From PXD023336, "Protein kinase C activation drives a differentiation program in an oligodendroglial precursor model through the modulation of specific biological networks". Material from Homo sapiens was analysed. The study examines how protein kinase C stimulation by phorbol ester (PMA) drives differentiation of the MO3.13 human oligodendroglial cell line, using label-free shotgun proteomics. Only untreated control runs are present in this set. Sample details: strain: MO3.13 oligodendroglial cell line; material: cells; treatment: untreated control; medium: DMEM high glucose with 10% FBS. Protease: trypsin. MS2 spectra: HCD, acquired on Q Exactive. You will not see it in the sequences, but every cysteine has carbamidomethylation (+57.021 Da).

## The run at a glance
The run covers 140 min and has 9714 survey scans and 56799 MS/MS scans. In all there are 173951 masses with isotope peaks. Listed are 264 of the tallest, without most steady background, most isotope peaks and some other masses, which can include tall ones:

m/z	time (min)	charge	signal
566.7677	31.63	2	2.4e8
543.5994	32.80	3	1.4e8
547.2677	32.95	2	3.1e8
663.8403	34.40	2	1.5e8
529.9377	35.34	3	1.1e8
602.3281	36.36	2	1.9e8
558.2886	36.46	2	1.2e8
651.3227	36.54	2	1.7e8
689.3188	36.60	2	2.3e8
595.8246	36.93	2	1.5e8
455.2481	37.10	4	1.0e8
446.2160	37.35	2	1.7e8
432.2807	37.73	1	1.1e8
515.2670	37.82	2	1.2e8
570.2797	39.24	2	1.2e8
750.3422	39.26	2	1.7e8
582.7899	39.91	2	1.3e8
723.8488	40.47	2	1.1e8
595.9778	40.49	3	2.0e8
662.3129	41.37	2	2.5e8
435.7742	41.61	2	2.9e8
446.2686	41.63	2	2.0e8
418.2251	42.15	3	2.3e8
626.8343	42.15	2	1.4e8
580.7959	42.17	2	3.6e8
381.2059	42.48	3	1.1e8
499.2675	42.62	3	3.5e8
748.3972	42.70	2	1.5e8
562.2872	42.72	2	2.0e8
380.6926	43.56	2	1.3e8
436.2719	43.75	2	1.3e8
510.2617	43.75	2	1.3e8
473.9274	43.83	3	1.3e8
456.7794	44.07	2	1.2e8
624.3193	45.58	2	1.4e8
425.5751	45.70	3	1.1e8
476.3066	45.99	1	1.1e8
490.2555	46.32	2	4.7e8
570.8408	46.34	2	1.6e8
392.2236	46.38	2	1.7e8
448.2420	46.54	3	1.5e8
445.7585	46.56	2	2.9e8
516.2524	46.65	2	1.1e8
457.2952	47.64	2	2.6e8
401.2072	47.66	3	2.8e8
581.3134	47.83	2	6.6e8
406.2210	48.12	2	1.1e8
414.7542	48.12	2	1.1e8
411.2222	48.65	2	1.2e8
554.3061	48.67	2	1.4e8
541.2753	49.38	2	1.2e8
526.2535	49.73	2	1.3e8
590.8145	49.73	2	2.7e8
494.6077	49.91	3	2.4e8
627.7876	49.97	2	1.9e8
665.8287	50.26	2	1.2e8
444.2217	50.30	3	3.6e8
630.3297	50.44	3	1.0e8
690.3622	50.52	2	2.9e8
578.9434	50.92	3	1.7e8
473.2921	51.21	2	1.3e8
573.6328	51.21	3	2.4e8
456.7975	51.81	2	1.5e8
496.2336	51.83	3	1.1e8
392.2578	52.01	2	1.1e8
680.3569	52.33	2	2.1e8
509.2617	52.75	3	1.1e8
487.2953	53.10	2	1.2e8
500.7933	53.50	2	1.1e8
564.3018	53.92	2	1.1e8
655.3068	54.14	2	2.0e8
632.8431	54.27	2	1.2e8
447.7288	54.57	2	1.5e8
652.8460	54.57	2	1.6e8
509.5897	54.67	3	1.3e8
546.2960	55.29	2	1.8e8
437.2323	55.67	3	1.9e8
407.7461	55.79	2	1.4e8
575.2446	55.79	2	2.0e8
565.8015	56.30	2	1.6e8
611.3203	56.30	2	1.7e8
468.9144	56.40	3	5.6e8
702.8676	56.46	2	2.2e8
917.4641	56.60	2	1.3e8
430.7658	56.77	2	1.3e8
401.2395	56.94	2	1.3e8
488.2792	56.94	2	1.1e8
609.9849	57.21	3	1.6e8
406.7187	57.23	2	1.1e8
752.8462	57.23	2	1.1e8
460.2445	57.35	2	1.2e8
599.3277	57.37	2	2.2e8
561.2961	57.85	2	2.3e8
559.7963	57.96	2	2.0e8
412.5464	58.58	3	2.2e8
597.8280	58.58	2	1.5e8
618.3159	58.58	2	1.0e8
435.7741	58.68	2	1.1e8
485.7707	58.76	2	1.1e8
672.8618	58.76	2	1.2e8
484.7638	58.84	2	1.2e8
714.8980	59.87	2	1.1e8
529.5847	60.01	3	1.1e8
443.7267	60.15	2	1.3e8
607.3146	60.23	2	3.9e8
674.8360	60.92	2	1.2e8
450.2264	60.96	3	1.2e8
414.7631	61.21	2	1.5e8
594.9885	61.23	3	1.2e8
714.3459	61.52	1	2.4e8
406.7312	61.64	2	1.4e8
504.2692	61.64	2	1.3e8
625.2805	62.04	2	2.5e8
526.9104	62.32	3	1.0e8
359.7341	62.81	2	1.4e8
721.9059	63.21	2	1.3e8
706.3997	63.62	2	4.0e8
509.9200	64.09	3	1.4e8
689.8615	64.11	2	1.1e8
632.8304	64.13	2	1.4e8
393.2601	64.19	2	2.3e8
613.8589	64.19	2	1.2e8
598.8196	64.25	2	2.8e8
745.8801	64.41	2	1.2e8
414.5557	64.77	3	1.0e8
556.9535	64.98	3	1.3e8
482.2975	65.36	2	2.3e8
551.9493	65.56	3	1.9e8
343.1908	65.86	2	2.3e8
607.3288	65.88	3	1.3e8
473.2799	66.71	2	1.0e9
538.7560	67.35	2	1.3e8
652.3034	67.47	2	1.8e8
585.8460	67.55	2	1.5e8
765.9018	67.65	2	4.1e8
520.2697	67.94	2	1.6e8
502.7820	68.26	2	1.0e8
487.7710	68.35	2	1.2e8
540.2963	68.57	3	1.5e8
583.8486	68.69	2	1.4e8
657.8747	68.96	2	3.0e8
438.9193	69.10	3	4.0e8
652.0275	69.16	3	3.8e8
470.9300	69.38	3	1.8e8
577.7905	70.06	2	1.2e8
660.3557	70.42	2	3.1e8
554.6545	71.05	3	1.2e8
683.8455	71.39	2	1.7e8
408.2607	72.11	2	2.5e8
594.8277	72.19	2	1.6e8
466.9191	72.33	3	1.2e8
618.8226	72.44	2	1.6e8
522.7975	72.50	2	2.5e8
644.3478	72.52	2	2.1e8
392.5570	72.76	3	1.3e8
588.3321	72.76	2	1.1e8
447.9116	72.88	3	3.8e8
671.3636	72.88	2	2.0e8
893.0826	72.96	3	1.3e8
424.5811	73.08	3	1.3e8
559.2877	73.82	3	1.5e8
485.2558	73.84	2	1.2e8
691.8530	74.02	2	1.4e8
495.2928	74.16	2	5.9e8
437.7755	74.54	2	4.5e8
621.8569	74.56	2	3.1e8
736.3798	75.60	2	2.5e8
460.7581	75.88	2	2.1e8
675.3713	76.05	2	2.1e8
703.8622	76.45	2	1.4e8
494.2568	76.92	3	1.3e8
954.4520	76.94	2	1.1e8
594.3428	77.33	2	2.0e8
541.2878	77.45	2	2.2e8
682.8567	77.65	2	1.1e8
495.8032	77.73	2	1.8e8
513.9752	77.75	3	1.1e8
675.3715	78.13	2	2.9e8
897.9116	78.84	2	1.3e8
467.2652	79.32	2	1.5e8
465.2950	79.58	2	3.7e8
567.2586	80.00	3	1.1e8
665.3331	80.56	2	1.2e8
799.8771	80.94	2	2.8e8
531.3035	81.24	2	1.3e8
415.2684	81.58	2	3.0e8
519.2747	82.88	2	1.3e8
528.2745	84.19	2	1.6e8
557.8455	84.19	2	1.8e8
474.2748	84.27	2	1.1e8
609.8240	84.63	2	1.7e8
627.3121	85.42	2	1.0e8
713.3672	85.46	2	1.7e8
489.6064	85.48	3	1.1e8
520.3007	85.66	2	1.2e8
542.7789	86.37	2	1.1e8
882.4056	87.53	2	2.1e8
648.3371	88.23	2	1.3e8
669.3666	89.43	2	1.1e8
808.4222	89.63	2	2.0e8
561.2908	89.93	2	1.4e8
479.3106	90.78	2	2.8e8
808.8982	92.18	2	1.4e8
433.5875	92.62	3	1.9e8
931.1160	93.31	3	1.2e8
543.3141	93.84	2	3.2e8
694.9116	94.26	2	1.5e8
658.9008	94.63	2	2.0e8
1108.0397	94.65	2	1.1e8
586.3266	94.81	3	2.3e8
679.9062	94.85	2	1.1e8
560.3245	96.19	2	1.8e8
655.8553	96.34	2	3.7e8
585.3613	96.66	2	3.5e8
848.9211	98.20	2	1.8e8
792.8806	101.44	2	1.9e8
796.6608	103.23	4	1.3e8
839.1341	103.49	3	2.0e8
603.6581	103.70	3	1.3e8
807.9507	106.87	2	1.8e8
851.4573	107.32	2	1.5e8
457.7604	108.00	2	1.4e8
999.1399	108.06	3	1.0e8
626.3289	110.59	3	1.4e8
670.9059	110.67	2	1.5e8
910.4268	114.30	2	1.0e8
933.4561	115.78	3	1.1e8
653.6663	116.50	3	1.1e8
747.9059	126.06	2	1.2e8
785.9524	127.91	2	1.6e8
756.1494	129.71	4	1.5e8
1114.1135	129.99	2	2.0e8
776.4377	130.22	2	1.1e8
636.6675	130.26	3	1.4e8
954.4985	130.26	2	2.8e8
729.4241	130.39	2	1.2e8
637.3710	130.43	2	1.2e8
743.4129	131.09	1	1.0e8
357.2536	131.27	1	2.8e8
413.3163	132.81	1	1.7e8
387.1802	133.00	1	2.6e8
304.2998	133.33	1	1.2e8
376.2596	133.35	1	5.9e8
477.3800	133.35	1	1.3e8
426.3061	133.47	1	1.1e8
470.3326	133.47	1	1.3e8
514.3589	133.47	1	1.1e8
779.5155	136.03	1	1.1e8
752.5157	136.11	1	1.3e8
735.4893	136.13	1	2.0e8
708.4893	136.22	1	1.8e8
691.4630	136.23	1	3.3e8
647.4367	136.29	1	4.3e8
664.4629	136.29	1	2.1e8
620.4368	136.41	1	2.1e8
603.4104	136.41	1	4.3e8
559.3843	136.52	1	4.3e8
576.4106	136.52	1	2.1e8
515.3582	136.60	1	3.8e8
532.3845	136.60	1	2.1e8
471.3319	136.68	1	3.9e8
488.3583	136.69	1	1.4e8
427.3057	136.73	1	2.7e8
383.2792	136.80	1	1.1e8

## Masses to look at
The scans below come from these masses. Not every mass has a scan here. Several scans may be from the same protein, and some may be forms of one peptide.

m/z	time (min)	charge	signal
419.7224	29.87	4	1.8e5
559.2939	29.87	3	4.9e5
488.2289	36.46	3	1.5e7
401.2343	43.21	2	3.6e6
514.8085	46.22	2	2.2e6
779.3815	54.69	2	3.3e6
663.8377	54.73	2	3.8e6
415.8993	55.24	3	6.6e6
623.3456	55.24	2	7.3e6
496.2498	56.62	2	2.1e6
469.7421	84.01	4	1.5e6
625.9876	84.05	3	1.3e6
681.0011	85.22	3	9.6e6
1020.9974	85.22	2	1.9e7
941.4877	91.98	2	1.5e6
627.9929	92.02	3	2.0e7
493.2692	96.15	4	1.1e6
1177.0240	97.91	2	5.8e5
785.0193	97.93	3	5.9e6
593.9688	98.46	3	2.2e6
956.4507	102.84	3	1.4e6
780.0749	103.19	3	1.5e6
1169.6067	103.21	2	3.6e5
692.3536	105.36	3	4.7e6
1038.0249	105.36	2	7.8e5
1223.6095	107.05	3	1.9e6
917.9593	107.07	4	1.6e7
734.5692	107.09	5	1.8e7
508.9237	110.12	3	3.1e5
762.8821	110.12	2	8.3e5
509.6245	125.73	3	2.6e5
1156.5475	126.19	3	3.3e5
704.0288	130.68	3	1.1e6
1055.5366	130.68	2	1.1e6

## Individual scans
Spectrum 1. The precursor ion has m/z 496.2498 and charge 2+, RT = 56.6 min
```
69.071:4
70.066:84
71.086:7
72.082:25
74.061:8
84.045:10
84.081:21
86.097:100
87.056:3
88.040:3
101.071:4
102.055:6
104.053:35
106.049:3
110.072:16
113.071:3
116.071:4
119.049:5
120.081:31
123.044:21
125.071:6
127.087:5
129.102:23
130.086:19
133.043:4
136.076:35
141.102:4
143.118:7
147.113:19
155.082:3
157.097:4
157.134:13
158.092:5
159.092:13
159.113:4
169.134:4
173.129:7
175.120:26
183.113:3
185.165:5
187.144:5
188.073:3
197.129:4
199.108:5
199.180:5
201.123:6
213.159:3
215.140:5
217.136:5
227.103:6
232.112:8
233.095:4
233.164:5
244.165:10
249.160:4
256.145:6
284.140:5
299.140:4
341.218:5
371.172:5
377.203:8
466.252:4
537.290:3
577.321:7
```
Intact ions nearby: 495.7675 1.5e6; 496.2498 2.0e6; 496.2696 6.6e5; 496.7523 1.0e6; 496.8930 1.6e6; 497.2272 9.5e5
Suggested sequence: MPWSITEK (90%)
Protein: Exosome complex exonuclease RRP44 (DIS3, Q9Y2L1)
Fragment annotation: 86.097 is immonium L/I | 70.066 is immonium P | 104.053 is immonium M | 129.102 is y1-H2O | 84.081 is immonium K-NH3 | 147.113 is y1 | 130.086 is y1-NH3 | 159.092 is immonium W | 84.045 is immonium E-H2O | 377.203 is y3 | 74.061 is immonium T | 577.321 is y5 | 102.055 is immonium E | 371.172 is int(PWS)

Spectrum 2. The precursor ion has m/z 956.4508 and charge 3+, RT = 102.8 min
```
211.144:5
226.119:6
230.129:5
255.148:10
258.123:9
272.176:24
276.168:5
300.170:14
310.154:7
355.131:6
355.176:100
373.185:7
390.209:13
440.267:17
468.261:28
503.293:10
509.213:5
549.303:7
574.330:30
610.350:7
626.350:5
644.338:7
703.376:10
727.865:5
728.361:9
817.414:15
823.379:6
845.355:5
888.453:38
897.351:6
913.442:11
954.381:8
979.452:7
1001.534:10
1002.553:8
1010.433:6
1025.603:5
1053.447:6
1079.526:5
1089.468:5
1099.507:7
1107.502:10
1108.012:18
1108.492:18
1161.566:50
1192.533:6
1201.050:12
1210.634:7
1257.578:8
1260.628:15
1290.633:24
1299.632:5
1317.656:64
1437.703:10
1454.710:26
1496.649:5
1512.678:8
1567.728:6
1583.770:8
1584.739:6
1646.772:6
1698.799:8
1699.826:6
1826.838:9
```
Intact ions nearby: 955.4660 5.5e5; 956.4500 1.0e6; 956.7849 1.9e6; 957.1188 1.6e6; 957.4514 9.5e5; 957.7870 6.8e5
Suggested sequence: unknown

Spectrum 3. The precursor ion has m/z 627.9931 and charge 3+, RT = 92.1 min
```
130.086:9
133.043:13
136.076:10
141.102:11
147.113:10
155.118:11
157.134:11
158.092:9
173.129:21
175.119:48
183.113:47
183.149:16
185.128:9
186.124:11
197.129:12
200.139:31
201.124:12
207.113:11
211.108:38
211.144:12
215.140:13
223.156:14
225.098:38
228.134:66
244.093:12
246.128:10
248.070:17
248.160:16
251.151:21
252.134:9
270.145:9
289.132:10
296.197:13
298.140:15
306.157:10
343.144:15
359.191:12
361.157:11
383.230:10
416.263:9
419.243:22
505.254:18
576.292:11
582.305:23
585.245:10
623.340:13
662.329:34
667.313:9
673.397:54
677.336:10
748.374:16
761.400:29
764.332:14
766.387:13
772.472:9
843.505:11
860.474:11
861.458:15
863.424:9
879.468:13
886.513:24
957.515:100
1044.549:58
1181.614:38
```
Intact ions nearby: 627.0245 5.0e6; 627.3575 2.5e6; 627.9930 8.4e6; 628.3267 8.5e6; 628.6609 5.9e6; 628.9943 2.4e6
Suggested sequence: LNLSCIHSPVVNELMR (99%)
Protein: Nucleolar protein 58 (NOP58, Q9Y2X3)
Fragment annotation: 957.515 is y8 | 228.134 is b2 | 1044.549 is y9 | 175.119 is y1 | 183.113 is int(LS-H2O) | 225.098 is int(HS) | 1181.614 is y10 | 211.108 is b2-NH3 | 662.329 is y5 | 200.139 is a2 | 761.400 is y6 | 582.305 is y10-H2O²⁺ | 419.243 is y3 | 251.151 is int(IH) | 173.129 is int(LS-CO) | 248.070 is int(SC) | 343.144 is int(LSC-H2O) | 223.156 is int(IH-CO) | 133.043 is immonium C(cam) | 296.197 is int(PVV) | 244.093 is int(NE) | 201.124 is int(LS) | 197.129 is int(PV) | 361.157 is int(LSC) | 860.474 is y7 | 383.230 is int(SPVV) | 289.132 is y2-NH3 | 306.157 is y2 | 158.092 is y1-NH3

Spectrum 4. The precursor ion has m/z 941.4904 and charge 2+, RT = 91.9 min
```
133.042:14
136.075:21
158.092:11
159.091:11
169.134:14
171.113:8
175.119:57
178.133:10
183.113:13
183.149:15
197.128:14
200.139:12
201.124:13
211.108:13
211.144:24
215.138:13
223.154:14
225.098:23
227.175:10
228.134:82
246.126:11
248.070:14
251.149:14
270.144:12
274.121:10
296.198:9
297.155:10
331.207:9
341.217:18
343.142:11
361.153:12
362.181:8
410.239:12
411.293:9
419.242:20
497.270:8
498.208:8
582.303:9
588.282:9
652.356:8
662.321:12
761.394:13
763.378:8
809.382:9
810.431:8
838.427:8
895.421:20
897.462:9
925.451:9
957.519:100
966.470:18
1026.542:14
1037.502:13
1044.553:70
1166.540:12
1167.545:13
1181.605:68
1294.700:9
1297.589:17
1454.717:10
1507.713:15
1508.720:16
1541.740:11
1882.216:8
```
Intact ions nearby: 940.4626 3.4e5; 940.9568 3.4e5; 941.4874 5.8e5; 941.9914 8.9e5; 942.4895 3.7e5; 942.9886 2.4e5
The same neutral mass as scan 3, in a different charge state and at about the same time. Recurring here: scan 3's b2, y1, y3, y5, y6, y8, y9 and y10.
Suggested sequence: LNLSCIHSPVVNELMR (99%)
Protein: Nucleolar protein 58 (NOP58, Q9Y2X3)
Fragment annotation: 957.519 is y8 | 228.134 is b2 | 1044.553 is y9 | 1181.605 is y10 | 175.119 is y1 | 225.098 is int(HS) | 419.242 is y3 | 341.217 is b3 | 248.070 is int(SC) | 223.154 is int(IH-CO) | 197.128 is int(PV) | 251.149 is int(IH) | 1026.542 is y9-H2O | 169.134 is int(PV-CO) | 133.042 is immonium C(cam) | 761.394 is y6 | 201.124 is int(LS) | 211.108 is b2-NH3 | 183.113 is int(LS-H2O) | 200.139 is a2 | 361.153 is int(LSC) | 410.239 is b4-H2O | 662.321 is y5 | 158.092 is y1-NH3 | 343.142 is int(LSC-H2O) | 1541.740 is y13 | 246.126 is int(CI-CO) | 274.121 is int(CI) | 1454.717 is y12 | 1294.700 is y11 | 588.282 is b5 | 925.451 is b8 | 897.462 is a8 | 296.198 is int(PVV) | 582.303 is y10-H2O²⁺ | 810.431 is a7 | 838.427 is b7

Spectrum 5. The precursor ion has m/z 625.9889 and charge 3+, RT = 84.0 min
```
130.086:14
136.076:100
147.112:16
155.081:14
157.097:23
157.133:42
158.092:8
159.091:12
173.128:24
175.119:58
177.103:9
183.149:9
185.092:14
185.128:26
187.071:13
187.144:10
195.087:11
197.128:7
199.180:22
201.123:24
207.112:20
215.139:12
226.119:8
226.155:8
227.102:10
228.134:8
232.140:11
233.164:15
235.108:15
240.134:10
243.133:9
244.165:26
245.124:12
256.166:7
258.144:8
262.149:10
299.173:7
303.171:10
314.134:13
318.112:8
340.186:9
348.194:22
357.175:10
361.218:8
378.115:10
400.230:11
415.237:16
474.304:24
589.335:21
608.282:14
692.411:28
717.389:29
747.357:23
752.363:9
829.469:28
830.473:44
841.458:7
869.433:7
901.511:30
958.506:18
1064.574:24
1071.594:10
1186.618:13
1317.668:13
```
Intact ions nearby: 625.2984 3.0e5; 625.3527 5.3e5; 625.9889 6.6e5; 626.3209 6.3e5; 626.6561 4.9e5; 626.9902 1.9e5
Suggested sequence: LKGEMMDLQ[Deamidated]HGSLFLR (90%)
Protein: L-lactate dehydrogenase A chain (LDHA, P00338)
Fragment annotation: 175.119 is y1 | 692.411 is y6 | 829.469 is y7 | 958.506 is y8 | 415.237 is y7²⁺ | 1186.618 is y10 | 1317.668 is y11 | 1071.594 is y9 | 158.092 is y1-NH3

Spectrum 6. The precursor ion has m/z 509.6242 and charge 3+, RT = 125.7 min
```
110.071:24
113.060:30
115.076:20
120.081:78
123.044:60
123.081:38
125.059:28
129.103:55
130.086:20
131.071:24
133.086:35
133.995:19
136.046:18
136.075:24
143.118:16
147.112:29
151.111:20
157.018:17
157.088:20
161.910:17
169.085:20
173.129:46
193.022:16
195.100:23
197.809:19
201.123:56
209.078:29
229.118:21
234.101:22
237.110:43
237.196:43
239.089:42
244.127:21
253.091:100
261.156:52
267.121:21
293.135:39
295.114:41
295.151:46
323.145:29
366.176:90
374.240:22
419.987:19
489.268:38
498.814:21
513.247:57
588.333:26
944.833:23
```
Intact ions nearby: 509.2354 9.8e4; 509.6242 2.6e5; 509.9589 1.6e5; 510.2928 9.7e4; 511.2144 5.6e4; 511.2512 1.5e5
Suggested sequence: DHIFLLSLVDLNK (99%)
Protein: Semaphorin-3D (SEMA3D, O95025)
Fragment annotation: 253.091 is b2 | 366.176 is b3 | 120.081 is immonium F | 513.247 is b4 | 129.103 is y1-H2O | 261.156 is y2 | 489.268 is y4 | 147.112 is y1 | 588.333 is y5 | 110.071 is immonium H | 374.240 is y3 | 244.127 is y2-NH3 | 498.814 is y9-H2O²⁺ | 130.086 is y1-NH3

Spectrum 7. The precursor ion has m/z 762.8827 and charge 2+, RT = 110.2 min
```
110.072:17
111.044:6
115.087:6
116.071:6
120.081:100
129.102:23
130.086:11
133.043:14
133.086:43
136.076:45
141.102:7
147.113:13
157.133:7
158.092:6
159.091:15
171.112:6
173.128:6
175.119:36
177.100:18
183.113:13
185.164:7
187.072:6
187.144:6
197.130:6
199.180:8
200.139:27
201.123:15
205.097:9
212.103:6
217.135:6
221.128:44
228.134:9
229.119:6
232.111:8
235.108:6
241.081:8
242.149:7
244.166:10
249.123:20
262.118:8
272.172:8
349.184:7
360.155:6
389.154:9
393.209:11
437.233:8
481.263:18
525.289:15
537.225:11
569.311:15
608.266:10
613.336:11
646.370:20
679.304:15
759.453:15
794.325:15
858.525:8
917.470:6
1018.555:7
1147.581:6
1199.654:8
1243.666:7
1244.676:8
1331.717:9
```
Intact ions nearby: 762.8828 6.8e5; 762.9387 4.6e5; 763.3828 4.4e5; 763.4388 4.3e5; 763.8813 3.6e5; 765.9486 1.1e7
Suggested sequence: TFEECVLGLAMVR (99%)
Protein: Pre-mRNA-processing factor 39 (PRPF39, Q86UA1)
Fragment annotation: 120.081 is immonium F | 221.128 is a2 | 175.119 is y1 | 646.370 is y6 | 249.123 is b2 | 759.453 is y7 | 133.043 is immonium C(cam) | 858.525 is y8 | 1018.555 is y9 | 242.149 is int(GLA) | 360.155 is b3-H2O | 158.092 is y1-NH3

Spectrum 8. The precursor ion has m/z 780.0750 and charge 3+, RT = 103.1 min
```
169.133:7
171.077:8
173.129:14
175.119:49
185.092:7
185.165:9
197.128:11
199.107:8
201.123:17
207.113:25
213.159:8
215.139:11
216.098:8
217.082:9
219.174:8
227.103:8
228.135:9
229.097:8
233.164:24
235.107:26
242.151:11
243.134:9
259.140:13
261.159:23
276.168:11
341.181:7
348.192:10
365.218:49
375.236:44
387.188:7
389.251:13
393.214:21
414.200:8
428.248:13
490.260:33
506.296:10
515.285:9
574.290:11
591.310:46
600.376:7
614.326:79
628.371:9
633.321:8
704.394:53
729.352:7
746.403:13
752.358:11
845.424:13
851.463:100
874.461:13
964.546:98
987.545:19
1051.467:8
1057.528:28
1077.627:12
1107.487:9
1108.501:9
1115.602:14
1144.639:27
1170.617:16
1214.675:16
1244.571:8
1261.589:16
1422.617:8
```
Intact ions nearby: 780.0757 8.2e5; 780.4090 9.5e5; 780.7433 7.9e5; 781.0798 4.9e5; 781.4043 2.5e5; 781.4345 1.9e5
Suggested sequence: KIADSIGCSTNNILFLTDVTR (99%)
Protein: Enolase-phosphatase E1 (ENOPH1, Q9UHY7)
Fragment annotation: 851.463 is y7 | 964.546 is y8 | 704.394 is y6 | 175.119 is y1 | 591.310 is y5 | 375.236 is y3 | 490.260 is y4 | 233.164 is int(LF-CO) | 261.159 is int(LF) | 201.123 is int(SI) | 1261.589 is b12 | 173.129 is int(SI-CO) | 259.140 is y2-NH3 | 845.424 is b8 | 874.461 is b16²⁺ | 428.248 is b4 | 1077.627 is y9 | 276.168 is y2 | 197.128 is int(LT-H2O) | 215.139 is int(LT) | 574.290 is y5-NH3 | 628.371 is b6 | 228.135 is int(NI) | 515.285 is b5 | 217.082 is int(TD) | 414.200 is b8-H2O²⁺ | 216.098 is int(TN) | 1244.571 is b12-NH3 | 387.188 is int(IADS) | 600.376 is a6

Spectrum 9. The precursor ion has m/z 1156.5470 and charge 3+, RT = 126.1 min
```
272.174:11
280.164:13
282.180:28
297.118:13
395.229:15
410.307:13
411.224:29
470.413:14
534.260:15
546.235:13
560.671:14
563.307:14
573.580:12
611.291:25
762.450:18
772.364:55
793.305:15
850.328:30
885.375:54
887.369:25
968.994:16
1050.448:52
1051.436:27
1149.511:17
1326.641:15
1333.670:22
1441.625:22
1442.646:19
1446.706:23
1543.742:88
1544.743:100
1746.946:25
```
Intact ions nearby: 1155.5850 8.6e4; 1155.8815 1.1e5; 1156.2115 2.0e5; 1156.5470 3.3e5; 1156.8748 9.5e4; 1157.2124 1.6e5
Suggested sequence: HCSLLCNPLSCVPALEAPPSLVSLGCSGGCPR isolated at M+2 (90%)
Protein: RNA polymerase II-associated protein 1 (RPAP1, Q9BWH6)
Fragment annotation: 1544.743 is y15 13C | 1543.742 is y15 | 772.364 is y15²⁺ | 885.375 is b7 | 1050.448 is y10 | 850.328 is y8 | 411.224 is int(PALE) | 282.180 is int(PAL) | 611.291 is b5 | 1446.706 is y14 | 1441.625 is b12 | 1149.511 is y11 | 395.229 is int(PPSL) | 793.305 is y7 | 546.235 is y5 | 272.174 is y2

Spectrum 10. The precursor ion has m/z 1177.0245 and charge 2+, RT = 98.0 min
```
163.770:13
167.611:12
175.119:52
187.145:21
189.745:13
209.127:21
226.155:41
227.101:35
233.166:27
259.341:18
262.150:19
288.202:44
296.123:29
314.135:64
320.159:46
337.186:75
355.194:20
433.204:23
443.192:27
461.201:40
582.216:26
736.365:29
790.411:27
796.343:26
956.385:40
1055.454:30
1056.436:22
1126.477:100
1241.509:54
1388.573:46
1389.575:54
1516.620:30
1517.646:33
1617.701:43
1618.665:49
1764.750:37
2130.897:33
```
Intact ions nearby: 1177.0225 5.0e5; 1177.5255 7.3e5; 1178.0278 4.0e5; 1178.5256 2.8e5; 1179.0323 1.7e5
Suggested sequence: KPESFFTQFDAVCLTCCSR (99%)
Protein: SUMO-activating enzyme subunit 1 (SAE1, Q9UBE0)
Fragment annotation: 1126.477 is y9 | 337.186 is b3-H2O | 314.135 is int(PES) | 1241.509 is y10 | 1389.575 is y11 13C | 175.119 is y1 | 1388.573 is y11 | 1617.701 is y13 | 226.155 is b2 | 956.385 is y7 | 461.201 is int(PESF) | 1764.750 is y14 | 227.101 is int(PE) | 1516.620 is y12 | 1055.454 is y8 | 736.365 is b6 | 296.123 is int(PES-H2O) | 582.216 is y4 | 796.343 is y6 | 209.127 is b2-NH3 | 355.194 is b3 | 262.150 is y2

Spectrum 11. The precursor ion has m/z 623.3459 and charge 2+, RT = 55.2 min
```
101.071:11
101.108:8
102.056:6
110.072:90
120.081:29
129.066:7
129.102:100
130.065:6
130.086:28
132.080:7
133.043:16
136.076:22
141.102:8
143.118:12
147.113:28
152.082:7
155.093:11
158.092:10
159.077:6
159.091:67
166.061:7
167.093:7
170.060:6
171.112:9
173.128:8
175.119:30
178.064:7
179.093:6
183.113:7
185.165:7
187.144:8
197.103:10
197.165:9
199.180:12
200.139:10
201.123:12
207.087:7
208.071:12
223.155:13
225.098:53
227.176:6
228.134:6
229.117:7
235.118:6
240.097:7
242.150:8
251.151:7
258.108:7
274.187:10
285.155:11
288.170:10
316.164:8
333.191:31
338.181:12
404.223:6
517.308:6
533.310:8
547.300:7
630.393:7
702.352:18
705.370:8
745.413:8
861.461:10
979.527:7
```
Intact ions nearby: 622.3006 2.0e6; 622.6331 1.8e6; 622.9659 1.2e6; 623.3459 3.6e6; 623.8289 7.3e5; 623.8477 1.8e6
Suggested sequence: KLQEVDSLWK (90%)
Protein: Nucleolar protein 58 (NOP58, Q9Y2X3)
Fragment annotation: 129.102 is y1-H2O | 159.091 is immonium W | 333.191 is y2 | 147.113 is y1 | 130.086 is y1-NH3 | 101.071 is immonium Q | 101.108 is a1 | 533.310 is y4 | 316.164 is y2-NH3 | 102.056 is immonium E
Likely co-fragmented peptide: SHLLDCCPHDILAGTR/3 at m/z 622.30, with 175.119 is y1 | 225.098 is b2 | 338.181 is b3 | 404.223 is y4 | 517.308 is y5 | 630.393 is y6 | 979.527 is y9

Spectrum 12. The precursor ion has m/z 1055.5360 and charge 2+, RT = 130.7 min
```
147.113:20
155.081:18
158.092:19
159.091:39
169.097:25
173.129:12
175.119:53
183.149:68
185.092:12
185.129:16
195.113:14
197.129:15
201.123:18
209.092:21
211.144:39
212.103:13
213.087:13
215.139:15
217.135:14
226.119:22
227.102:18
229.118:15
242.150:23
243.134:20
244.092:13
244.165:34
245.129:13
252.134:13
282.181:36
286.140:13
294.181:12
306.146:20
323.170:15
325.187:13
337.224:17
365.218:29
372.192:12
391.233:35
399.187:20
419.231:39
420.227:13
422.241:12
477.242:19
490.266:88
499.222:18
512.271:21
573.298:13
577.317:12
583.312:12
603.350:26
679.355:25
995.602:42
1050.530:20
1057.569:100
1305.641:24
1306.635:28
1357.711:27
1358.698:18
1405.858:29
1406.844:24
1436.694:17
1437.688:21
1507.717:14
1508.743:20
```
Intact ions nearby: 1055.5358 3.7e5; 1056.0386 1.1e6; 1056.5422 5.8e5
Suggested sequence: [Gln->pyro-Glu]-QPPLALAMGQATQCLGLMAR (90%)
Protein: Ran-binding protein 9 (RANBP9, Q96S59)
Fragment annotation: 490.266 is b5 | 175.119 is y1 | 419.231 is b4 | 282.181 is int(PLA) | 391.233 is a4 | 1306.635 is y12 13C | 603.350 is b6 | 1305.641 is y12 | 209.092 is b2 | 306.146 is b3 | 158.092 is y1-NH3 | 1507.717 is y14

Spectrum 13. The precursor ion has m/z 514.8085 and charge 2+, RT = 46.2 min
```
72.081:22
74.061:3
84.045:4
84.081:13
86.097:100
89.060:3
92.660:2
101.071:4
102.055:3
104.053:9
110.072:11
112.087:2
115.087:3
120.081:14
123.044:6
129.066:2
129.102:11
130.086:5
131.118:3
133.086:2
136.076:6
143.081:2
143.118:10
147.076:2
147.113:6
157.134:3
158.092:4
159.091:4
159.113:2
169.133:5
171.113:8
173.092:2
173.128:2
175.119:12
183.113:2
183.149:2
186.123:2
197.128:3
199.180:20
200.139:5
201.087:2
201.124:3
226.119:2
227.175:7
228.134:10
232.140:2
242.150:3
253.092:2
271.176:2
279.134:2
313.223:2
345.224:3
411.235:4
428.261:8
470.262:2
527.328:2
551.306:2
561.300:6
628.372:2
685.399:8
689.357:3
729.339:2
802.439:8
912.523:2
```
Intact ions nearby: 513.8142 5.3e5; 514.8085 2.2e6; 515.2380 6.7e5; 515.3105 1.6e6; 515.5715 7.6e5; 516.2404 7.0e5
Suggested sequence: IILQSEGLR (99%)
Protein: Cell cycle checkpoint protein RAD1 (RAD1, O60671)
Fragment annotation: 86.097 is immonium L/I | 199.180 is a2 | 175.119 is y1 | 143.118 is int(GL-CO) | 802.439 is y7 | 171.113 is int(GL) | 227.175 is b2 | 561.300 is y5 | 84.045 is immonium E-H2O | 101.071 is immonium Q | 158.092 is y1-NH3 | 689.357 is y6 | 102.055 is immonium E | 242.150 is int(LQ) | 345.224 is y3 | 112.087 is immonium R-NH3 | 271.176 is y2-NH3

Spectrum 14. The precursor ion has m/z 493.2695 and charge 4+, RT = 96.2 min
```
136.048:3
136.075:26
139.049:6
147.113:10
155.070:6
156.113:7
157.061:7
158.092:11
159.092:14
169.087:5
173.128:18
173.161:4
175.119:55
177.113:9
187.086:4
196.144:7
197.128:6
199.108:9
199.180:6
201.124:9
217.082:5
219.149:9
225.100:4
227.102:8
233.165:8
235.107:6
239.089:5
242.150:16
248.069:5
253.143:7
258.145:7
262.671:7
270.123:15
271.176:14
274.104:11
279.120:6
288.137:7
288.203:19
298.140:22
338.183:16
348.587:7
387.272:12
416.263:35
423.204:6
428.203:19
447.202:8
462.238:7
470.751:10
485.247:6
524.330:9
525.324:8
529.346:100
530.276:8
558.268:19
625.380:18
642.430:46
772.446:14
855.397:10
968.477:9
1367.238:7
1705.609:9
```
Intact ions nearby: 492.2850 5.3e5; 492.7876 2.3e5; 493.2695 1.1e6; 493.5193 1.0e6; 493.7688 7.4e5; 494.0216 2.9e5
Suggested sequence: YKEHPEALSCLLLQLR (99%)
Protein: Integrator complex subunit 3 (INTS3, Q68E01)
Fragment annotation: 529.346 is y4 | 175.119 is y1 | 642.430 is y5 | 416.263 is y3 | 136.075 is immonium Y | 298.140 is int(PEA) | 428.203 is b7²⁺ | 558.268 is b4 | 288.203 is y2 | 173.128 is int(LS-CO) | 242.150 is int(LQ) | 271.176 is y2-NH3 | 158.092 is y1-NH3 | 855.397 is b7 | 201.124 is int(LS) | 199.108 is int(PE-CO) | 968.477 is b8 | 227.102 is int(PE) | 258.145 is int(KE) | 248.069 is int(SC)
Likely co-fragmented peptide: EWTDGLFTHVLR/3 at m/z 491.92, with 387.272 is y3 | 524.330 is y4 | 625.380 is y5 | 772.446 is y6

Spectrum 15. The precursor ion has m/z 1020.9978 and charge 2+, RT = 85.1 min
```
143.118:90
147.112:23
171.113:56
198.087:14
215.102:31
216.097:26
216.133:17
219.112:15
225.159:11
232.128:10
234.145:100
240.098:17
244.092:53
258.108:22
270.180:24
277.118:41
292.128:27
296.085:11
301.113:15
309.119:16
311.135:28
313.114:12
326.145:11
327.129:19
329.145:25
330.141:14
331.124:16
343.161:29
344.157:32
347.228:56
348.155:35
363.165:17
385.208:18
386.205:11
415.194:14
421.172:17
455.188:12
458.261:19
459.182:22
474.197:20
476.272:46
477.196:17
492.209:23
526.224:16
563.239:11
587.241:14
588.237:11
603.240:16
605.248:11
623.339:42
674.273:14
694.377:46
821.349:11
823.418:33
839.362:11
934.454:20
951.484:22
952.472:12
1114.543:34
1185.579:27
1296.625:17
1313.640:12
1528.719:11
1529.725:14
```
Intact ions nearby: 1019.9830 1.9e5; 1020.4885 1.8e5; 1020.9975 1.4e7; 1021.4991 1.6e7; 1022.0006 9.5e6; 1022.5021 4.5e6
Suggested sequence: GIVDQSQQAYQEAFEISK (99%)
Protein: 14-3-3 protein zeta/delta (YWHAZ, P63104)
Fragment annotation: 234.145 is y2 | 143.118 is a2 | 171.113 is b2 | 347.228 is y3 | 244.092 is int(DQ) | 476.272 is y4 | 694.377 is y6 | 623.339 is y5 | 277.118 is int(FE) | 348.155 is int(EAF) | 1114.543 is y9 | 823.418 is y7 | 344.157 is int(QSQ) | 215.102 is int(VD) | 343.161 is int(VDQ) | 311.135 is int(QEA-H2O) | 292.128 is int(YQ) | 1185.579 is y10 | 216.097 is int(QS) | 329.145 is int(QEA) | 270.180 is b3 | 492.209 is int(AYQE) | 147.112 is y1 | 459.182 is int(DQSQ) | 258.108 is int(QE) | 951.484 is y8 | 934.454 is y8-NH3 | 458.261 is y4-H2O | 385.208 is b4 | 477.196 is int(EAFE) | 216.133 is y2-H2O | 240.098 is int(QE-H2O) | 421.172 is int(YQE) | 363.165 is int(QAY) | 331.124 is int(DQS) | 219.112 is int(AF) | 198.087 is int(QS-H2O) | 1529.725 is y13 13C | 415.194 is int(SQQA) | 313.114 is int(DQS-H2O) | 1313.640 is y11 | 326.145 is int(QSQ-H2O) | 1528.719 is y13

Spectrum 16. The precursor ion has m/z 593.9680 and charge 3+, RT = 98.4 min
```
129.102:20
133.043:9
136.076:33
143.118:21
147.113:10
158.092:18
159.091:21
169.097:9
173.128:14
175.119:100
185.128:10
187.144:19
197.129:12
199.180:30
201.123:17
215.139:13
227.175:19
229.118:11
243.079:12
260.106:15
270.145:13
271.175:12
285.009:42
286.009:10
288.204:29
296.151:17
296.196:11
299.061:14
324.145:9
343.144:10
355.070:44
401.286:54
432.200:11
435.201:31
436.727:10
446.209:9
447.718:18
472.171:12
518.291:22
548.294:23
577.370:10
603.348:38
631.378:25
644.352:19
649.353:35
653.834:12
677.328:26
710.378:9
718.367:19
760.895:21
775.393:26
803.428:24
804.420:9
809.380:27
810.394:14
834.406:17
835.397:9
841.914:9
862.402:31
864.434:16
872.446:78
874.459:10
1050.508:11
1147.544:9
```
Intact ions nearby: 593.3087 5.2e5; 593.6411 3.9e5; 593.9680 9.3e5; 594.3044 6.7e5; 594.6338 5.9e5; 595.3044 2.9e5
Suggested sequence: AAVQTNMRDFQTELR (45%); another sequence or form (55%)
Protein: Ubiquitin-associated domain-containing protein 1 (UBAC1, Q9BSL1), if the peptide is right
Fragment annotation: 175.119 is y1 | 872.446 is b8 | 288.204 is y2 | 518.291 is y4 | 158.092 is y1-NH3 | 810.394 is y13-H2O²⁺ | 271.175 is y2-NH3 | 436.727 is b8²⁺ | 446.209 is y7-NH3²⁺

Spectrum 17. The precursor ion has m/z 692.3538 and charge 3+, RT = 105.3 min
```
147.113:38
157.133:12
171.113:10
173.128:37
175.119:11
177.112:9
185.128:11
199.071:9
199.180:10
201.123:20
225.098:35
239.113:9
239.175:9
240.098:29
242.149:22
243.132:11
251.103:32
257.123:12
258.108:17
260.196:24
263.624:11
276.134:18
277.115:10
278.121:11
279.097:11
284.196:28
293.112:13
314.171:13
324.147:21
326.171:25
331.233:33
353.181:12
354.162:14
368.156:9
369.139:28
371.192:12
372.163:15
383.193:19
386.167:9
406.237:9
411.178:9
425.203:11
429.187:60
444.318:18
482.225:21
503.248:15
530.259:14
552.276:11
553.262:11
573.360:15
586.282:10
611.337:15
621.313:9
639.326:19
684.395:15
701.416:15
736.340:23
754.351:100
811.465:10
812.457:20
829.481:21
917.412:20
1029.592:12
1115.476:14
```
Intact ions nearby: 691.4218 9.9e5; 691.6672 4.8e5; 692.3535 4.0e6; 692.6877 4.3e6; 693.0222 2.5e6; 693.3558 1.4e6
Suggested sequence: HSFGPLDYESLQQELALK (99%)
Protein: Isoform 3 of Glutaminase kidney isoform, mitochondrial (GLS, O94925-3)
Fragment annotation: 754.351 is b7 | 429.187 is b4 | 147.113 is y1 | 173.128 is int(SL-CO) | 225.098 is b2 | 331.233 is y3 | 251.103 is int(DY-CO) | 240.098 is int(QE-H2O) | 326.171 is int(PLD) | 260.196 is y2 | 736.340 is b7-H2O | 242.149 is int(LQ) | 829.481 is y7 | 201.123 is int(SL) | 812.457 is y7-NH3 | 917.412 is b8 | 383.193 is int(GPLD) | 639.326 is b6 | 444.318 is y4 | 258.108 is int(QE) | 684.395 is y6-NH3 | 372.163 is b3 | 701.416 is y6 | 573.360 is y5 | 1115.476 is b10-H2O | 293.112 is int(YE) | 314.171 is int(ELA) | 157.133 is int(LA-CO) | 371.192 is int(QEL) | 353.181 is int(QEL-H2O) | 1029.592 is y9 | 257.123 is int(QQ) | 185.128 is int(LA) | 243.132 is int(EL) | 263.624 is b5²⁺ | 279.097 is int(DY) | 811.465 is y7-H2O | 621.313 is b6-H2O | 386.167 is int(QQE) | 406.237 is y7-H2O²⁺ | 368.156 is int(QQE-H2O) | 411.178 is b4-H2O

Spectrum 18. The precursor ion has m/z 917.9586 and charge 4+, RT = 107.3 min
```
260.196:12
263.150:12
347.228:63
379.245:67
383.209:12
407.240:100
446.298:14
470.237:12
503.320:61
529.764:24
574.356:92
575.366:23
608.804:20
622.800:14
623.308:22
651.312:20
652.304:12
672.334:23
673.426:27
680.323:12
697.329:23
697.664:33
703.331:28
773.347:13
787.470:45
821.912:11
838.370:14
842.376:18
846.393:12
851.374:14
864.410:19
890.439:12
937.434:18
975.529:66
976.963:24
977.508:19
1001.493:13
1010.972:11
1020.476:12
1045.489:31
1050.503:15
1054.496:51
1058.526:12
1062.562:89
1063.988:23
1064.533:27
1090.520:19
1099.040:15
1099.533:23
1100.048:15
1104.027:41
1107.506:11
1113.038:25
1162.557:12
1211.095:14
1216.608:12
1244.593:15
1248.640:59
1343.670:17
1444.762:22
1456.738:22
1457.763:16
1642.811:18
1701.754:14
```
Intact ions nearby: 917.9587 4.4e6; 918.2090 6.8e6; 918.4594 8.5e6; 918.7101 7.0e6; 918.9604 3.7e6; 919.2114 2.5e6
Suggested sequence: LGVHPLSCHGWVLGEHGDSSVPVWSGMNVAGVSLK (99%)
Protein: L-lactate dehydrogenase A chain (LDHA, P00338)
Fragment annotation: 407.240 is b4 | 574.356 is y6 | 1062.562 is y11 | 379.245 is a4 | 975.529 is y10 | 347.228 is y3 | 503.320 is y5 | 1248.640 is y12 | 1054.496 is b20-H2O²⁺ | 787.470 is y8 | 1104.027 is b21-H2O²⁺ | 673.426 is y7 | 1113.038 is b21²⁺ | 529.764 is b10²⁺ | 672.334 is b12²⁺ | 1444.762 is y14 | 1456.738 is b13 | 623.308 is b11²⁺ 13C | 651.312 is b18³⁺ | 1642.811 is b15 | 1343.670 is b12 | 1244.593 is b11 | 622.800 is b11²⁺ | 1211.095 is b23²⁺ | 446.298 is y4 | 1001.493 is b9 | 680.323 is b19³⁺ | 383.209 is int(PVW) | 1216.608 is a11 | 470.237 is int(PVWS) | 260.196 is y2 | 1058.526 is b10 | 890.439 is b16²⁺ | 1010.972 is b19-H2O²⁺ | 821.912 is b15²⁺

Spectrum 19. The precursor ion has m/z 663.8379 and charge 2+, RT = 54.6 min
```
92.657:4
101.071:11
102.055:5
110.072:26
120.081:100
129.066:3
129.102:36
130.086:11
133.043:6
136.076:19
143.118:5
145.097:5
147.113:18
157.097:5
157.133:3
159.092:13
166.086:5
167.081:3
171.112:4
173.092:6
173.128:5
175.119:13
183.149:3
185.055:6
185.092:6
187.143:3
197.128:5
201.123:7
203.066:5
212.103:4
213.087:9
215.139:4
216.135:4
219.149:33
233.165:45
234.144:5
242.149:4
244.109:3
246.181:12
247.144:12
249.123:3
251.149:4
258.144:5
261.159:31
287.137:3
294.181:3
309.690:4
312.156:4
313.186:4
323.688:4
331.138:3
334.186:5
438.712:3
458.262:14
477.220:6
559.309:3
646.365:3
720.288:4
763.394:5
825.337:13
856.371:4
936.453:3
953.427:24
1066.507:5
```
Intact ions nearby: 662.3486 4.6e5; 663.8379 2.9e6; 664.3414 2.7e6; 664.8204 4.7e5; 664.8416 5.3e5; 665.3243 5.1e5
Suggested sequence: FLIPNASQAESK with a sodium ion in place of a proton (+21.982 Da) (unlocalised) (40%); another sequence or form (60%)
Protein: 14-3-3 protein zeta/delta (YWHAZ, P63104), if the peptide is right
Fragment annotation: 120.081 is immonium F | 233.165 is a2 | 129.102 is y1-H2O | 261.159 is b2 | 953.427 is y9 | 147.113 is y1 | 130.086 is y1-NH3 | 101.071 is immonium Q | 477.220 is y9²⁺ | 234.144 is y2 | 1066.507 is y10 | 216.135 is y2-H2O | 856.371 is y8 | 287.137 is int(ASQ)

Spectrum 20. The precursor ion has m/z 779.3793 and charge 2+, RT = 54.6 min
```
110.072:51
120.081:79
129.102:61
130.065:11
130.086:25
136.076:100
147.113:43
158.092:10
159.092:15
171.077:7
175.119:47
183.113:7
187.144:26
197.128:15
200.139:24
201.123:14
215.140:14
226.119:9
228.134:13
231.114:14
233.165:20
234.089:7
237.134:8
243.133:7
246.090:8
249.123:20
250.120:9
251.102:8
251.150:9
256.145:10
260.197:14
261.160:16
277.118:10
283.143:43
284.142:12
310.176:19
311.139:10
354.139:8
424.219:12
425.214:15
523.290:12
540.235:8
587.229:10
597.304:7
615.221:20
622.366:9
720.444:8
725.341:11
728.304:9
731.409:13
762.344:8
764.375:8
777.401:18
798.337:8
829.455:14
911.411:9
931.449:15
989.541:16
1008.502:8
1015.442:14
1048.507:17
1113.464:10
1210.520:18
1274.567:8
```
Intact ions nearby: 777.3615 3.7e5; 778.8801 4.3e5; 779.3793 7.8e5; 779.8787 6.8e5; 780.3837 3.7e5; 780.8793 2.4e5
Suggested sequence: FYSSQWHVVNYK (99%)
Protein: Dedicator of cytokinesis protein 10 (DOCK10, Q96BY6)
Fragment annotation: 136.076 is immonium Y | 120.081 is immonium F | 129.102 is y1-H2O | 110.072 is immonium H | 147.113 is y1 | 283.143 is a2 | 130.086 is y1-NH3 | 310.176 is y2 | 159.092 is immonium W | 523.290 is y4 | 424.219 is y3 | 311.139 is b2

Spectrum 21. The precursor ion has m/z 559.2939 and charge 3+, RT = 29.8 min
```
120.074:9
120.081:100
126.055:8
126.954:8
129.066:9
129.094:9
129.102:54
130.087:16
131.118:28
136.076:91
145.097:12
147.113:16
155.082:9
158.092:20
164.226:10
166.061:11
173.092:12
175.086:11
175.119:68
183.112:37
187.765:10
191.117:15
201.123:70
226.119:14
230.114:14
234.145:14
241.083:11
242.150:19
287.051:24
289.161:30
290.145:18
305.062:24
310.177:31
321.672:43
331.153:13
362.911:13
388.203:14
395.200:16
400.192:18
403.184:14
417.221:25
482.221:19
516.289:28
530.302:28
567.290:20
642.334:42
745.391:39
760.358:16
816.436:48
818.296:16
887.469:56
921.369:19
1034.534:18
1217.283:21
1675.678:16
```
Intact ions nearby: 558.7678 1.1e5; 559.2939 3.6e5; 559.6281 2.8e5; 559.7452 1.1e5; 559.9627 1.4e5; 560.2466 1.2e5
Suggested sequence: KNYVHFAATQVQNR (99%)
Protein: E3 ubiquitin-protein ligase TRIM33 (TRIM33, Q9UPN9)
Fragment annotation: 120.081 is immonium F | 136.076 is immonium Y | 175.119 is y1 | 887.469 is y8 | 816.436 is y7 | 321.672 is b5²⁺ | 642.334 is b5 | 745.391 is y6 | 289.161 is y2 | 516.289 is y4 | 417.221 is y3 | 158.092 is y1-NH3 | 1034.534 is y9 | 400.192 is y3-NH3 | 395.200 is b6²⁺ | 230.114 is int(TQ) | 226.119 is b2-NH3 | 388.203 is b3-H2O | 145.097 is int(AT-CO) | 173.092 is int(AT) | 155.082 is int(AT-H2O)

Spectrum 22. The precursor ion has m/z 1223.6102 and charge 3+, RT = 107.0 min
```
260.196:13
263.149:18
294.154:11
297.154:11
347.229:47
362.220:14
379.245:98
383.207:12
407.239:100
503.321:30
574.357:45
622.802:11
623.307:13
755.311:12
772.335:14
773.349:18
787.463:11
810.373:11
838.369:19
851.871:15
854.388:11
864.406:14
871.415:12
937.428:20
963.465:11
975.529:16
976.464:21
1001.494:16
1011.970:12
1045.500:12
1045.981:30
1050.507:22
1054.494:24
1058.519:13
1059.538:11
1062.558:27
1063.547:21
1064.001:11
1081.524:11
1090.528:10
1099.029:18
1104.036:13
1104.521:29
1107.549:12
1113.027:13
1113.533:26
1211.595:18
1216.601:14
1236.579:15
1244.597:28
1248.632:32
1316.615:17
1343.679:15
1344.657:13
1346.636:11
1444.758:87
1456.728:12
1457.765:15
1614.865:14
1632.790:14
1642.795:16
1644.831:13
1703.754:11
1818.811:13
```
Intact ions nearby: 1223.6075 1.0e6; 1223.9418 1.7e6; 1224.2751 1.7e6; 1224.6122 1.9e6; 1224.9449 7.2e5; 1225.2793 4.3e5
The same neutral mass as scan 18, in a different charge state and at about the same time. Shared peaks include scan 18's y3, y5, y6, y8, y10, y11, y12 and y14.
Suggested sequence: LGVHPLSCHGWVLGEHGDSSVPVWSGMNVAGVSLK (99%)
Protein: L-lactate dehydrogenase A chain (LDHA, P00338)
Fragment annotation: 407.239 is b4 | 379.245 is a4 | 1444.758 is y14 | 347.229 is y3 | 574.357 is y6 | 1248.632 is y12 | 503.321 is y5 | 1244.597 is b11 | 1062.558 is y11 | 1113.533 is b21²⁺ 13C | 1054.494 is b20-H2O²⁺ | 976.464 is b18²⁺ | 975.529 is y10 | 1001.494 is b9 | 1216.601 is a11 | 623.307 is b11²⁺ 13C | 1058.519 is b10 | 260.196 is y2 | 1113.027 is b21²⁺ | 383.207 is int(PVW) | 787.463 is y8 | 294.154 is int(GVH) | 622.802 is b11²⁺

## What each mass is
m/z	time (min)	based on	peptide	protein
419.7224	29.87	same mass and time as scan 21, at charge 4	KNYVHFAATQVQNR	TRIM33
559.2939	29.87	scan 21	KNYVHFAATQVQNR	TRIM33
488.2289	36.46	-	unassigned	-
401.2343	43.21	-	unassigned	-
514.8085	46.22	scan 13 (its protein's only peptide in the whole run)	IILQSEGLR	RAD1 (rests on one peptide)
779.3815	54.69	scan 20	FYSSQWHVVNYK	DOCK10
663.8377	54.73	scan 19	FLIPNASQAESK + a sodium ion in place of a proton (+21.982 Da) (site open) (only a guess)	YWHAZ, if the peptide is right
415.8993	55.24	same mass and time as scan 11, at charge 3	KLQEVDSLWK	NOP58
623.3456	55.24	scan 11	KLQEVDSLWK	NOP58
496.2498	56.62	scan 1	MPWSITEK	DIS3
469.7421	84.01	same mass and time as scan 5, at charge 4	LKGEMMDLQ[Deamidated]HGSLFLR	LDHA
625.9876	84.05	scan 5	LKGEMMDLQ[Deamidated]HGSLFLR	LDHA
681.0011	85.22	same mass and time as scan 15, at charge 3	GIVDQSQQAYQEAFEISK	YWHAZ
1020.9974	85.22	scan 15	GIVDQSQQAYQEAFEISK	YWHAZ
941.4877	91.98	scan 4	LNLSCIHSPVVNELMR	NOP58
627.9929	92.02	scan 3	LNLSCIHSPVVNELMR	NOP58
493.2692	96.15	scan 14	YKEHPEALSCLLLQLR	INTS3
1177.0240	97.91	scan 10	KPESFFTQFDAVCLTCCSR	SAE1
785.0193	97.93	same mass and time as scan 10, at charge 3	KPESFFTQFDAVCLTCCSR	SAE1
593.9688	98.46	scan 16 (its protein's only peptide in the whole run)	AAVQTNMRDFQTELR (only a guess)	UBAC1, if the peptide is right (rests on one peptide)
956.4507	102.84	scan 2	unassigned	-
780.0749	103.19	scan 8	KIADSIGCSTNNILFLTDVTR	ENOPH1
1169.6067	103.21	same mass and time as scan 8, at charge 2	KIADSIGCSTNNILFLTDVTR	ENOPH1
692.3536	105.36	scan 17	HSFGPLDYESLQQELALK	GLS
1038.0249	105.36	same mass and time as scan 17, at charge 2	HSFGPLDYESLQQELALK	GLS
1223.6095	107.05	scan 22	LGVHPLSCHGWVLGEHGDSSVPVWSGMNVAGVSLK	LDHA
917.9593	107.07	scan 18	LGVHPLSCHGWVLGEHGDSSVPVWSGMNVAGVSLK	LDHA
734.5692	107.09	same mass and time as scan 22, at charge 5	LGVHPLSCHGWVLGEHGDSSVPVWSGMNVAGVSLK	LDHA
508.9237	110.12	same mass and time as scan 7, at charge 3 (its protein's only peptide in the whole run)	TFEECVLGLAMVR	PRPF39 (rests on one peptide)
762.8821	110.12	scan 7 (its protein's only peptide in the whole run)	TFEECVLGLAMVR	PRPF39 (rests on one peptide)
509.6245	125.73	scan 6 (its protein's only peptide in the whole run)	DHIFLLSLVDLNK	SEMA3D (rests on one peptide)
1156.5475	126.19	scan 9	HCSLLCNPLSCVPALEAPPSLVSLGCSGGCPR isolated at M+2	RPAP1
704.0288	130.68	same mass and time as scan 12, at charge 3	[Gln->pyro-Glu]-QPPLALAMGQATQCLGLMAR	RANBP9
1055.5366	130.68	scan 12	[Gln->pyro-Glu]-QPPLALAMGQATQCLGLMAR	RANBP9

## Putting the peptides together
- Scans 3, 4 and 11: 2 peptides of Nucleolar protein 58 (NOP58, Q9Y2X3). These scans cover residues 21-30 and 102-117 of its 529 residues.
- Scans 5, 18 and 22: 2 peptides of L-lactate dehydrogenase A chain (LDHA, P00338). These scans cover residues 58-73 and 178-212 of its 332 residues.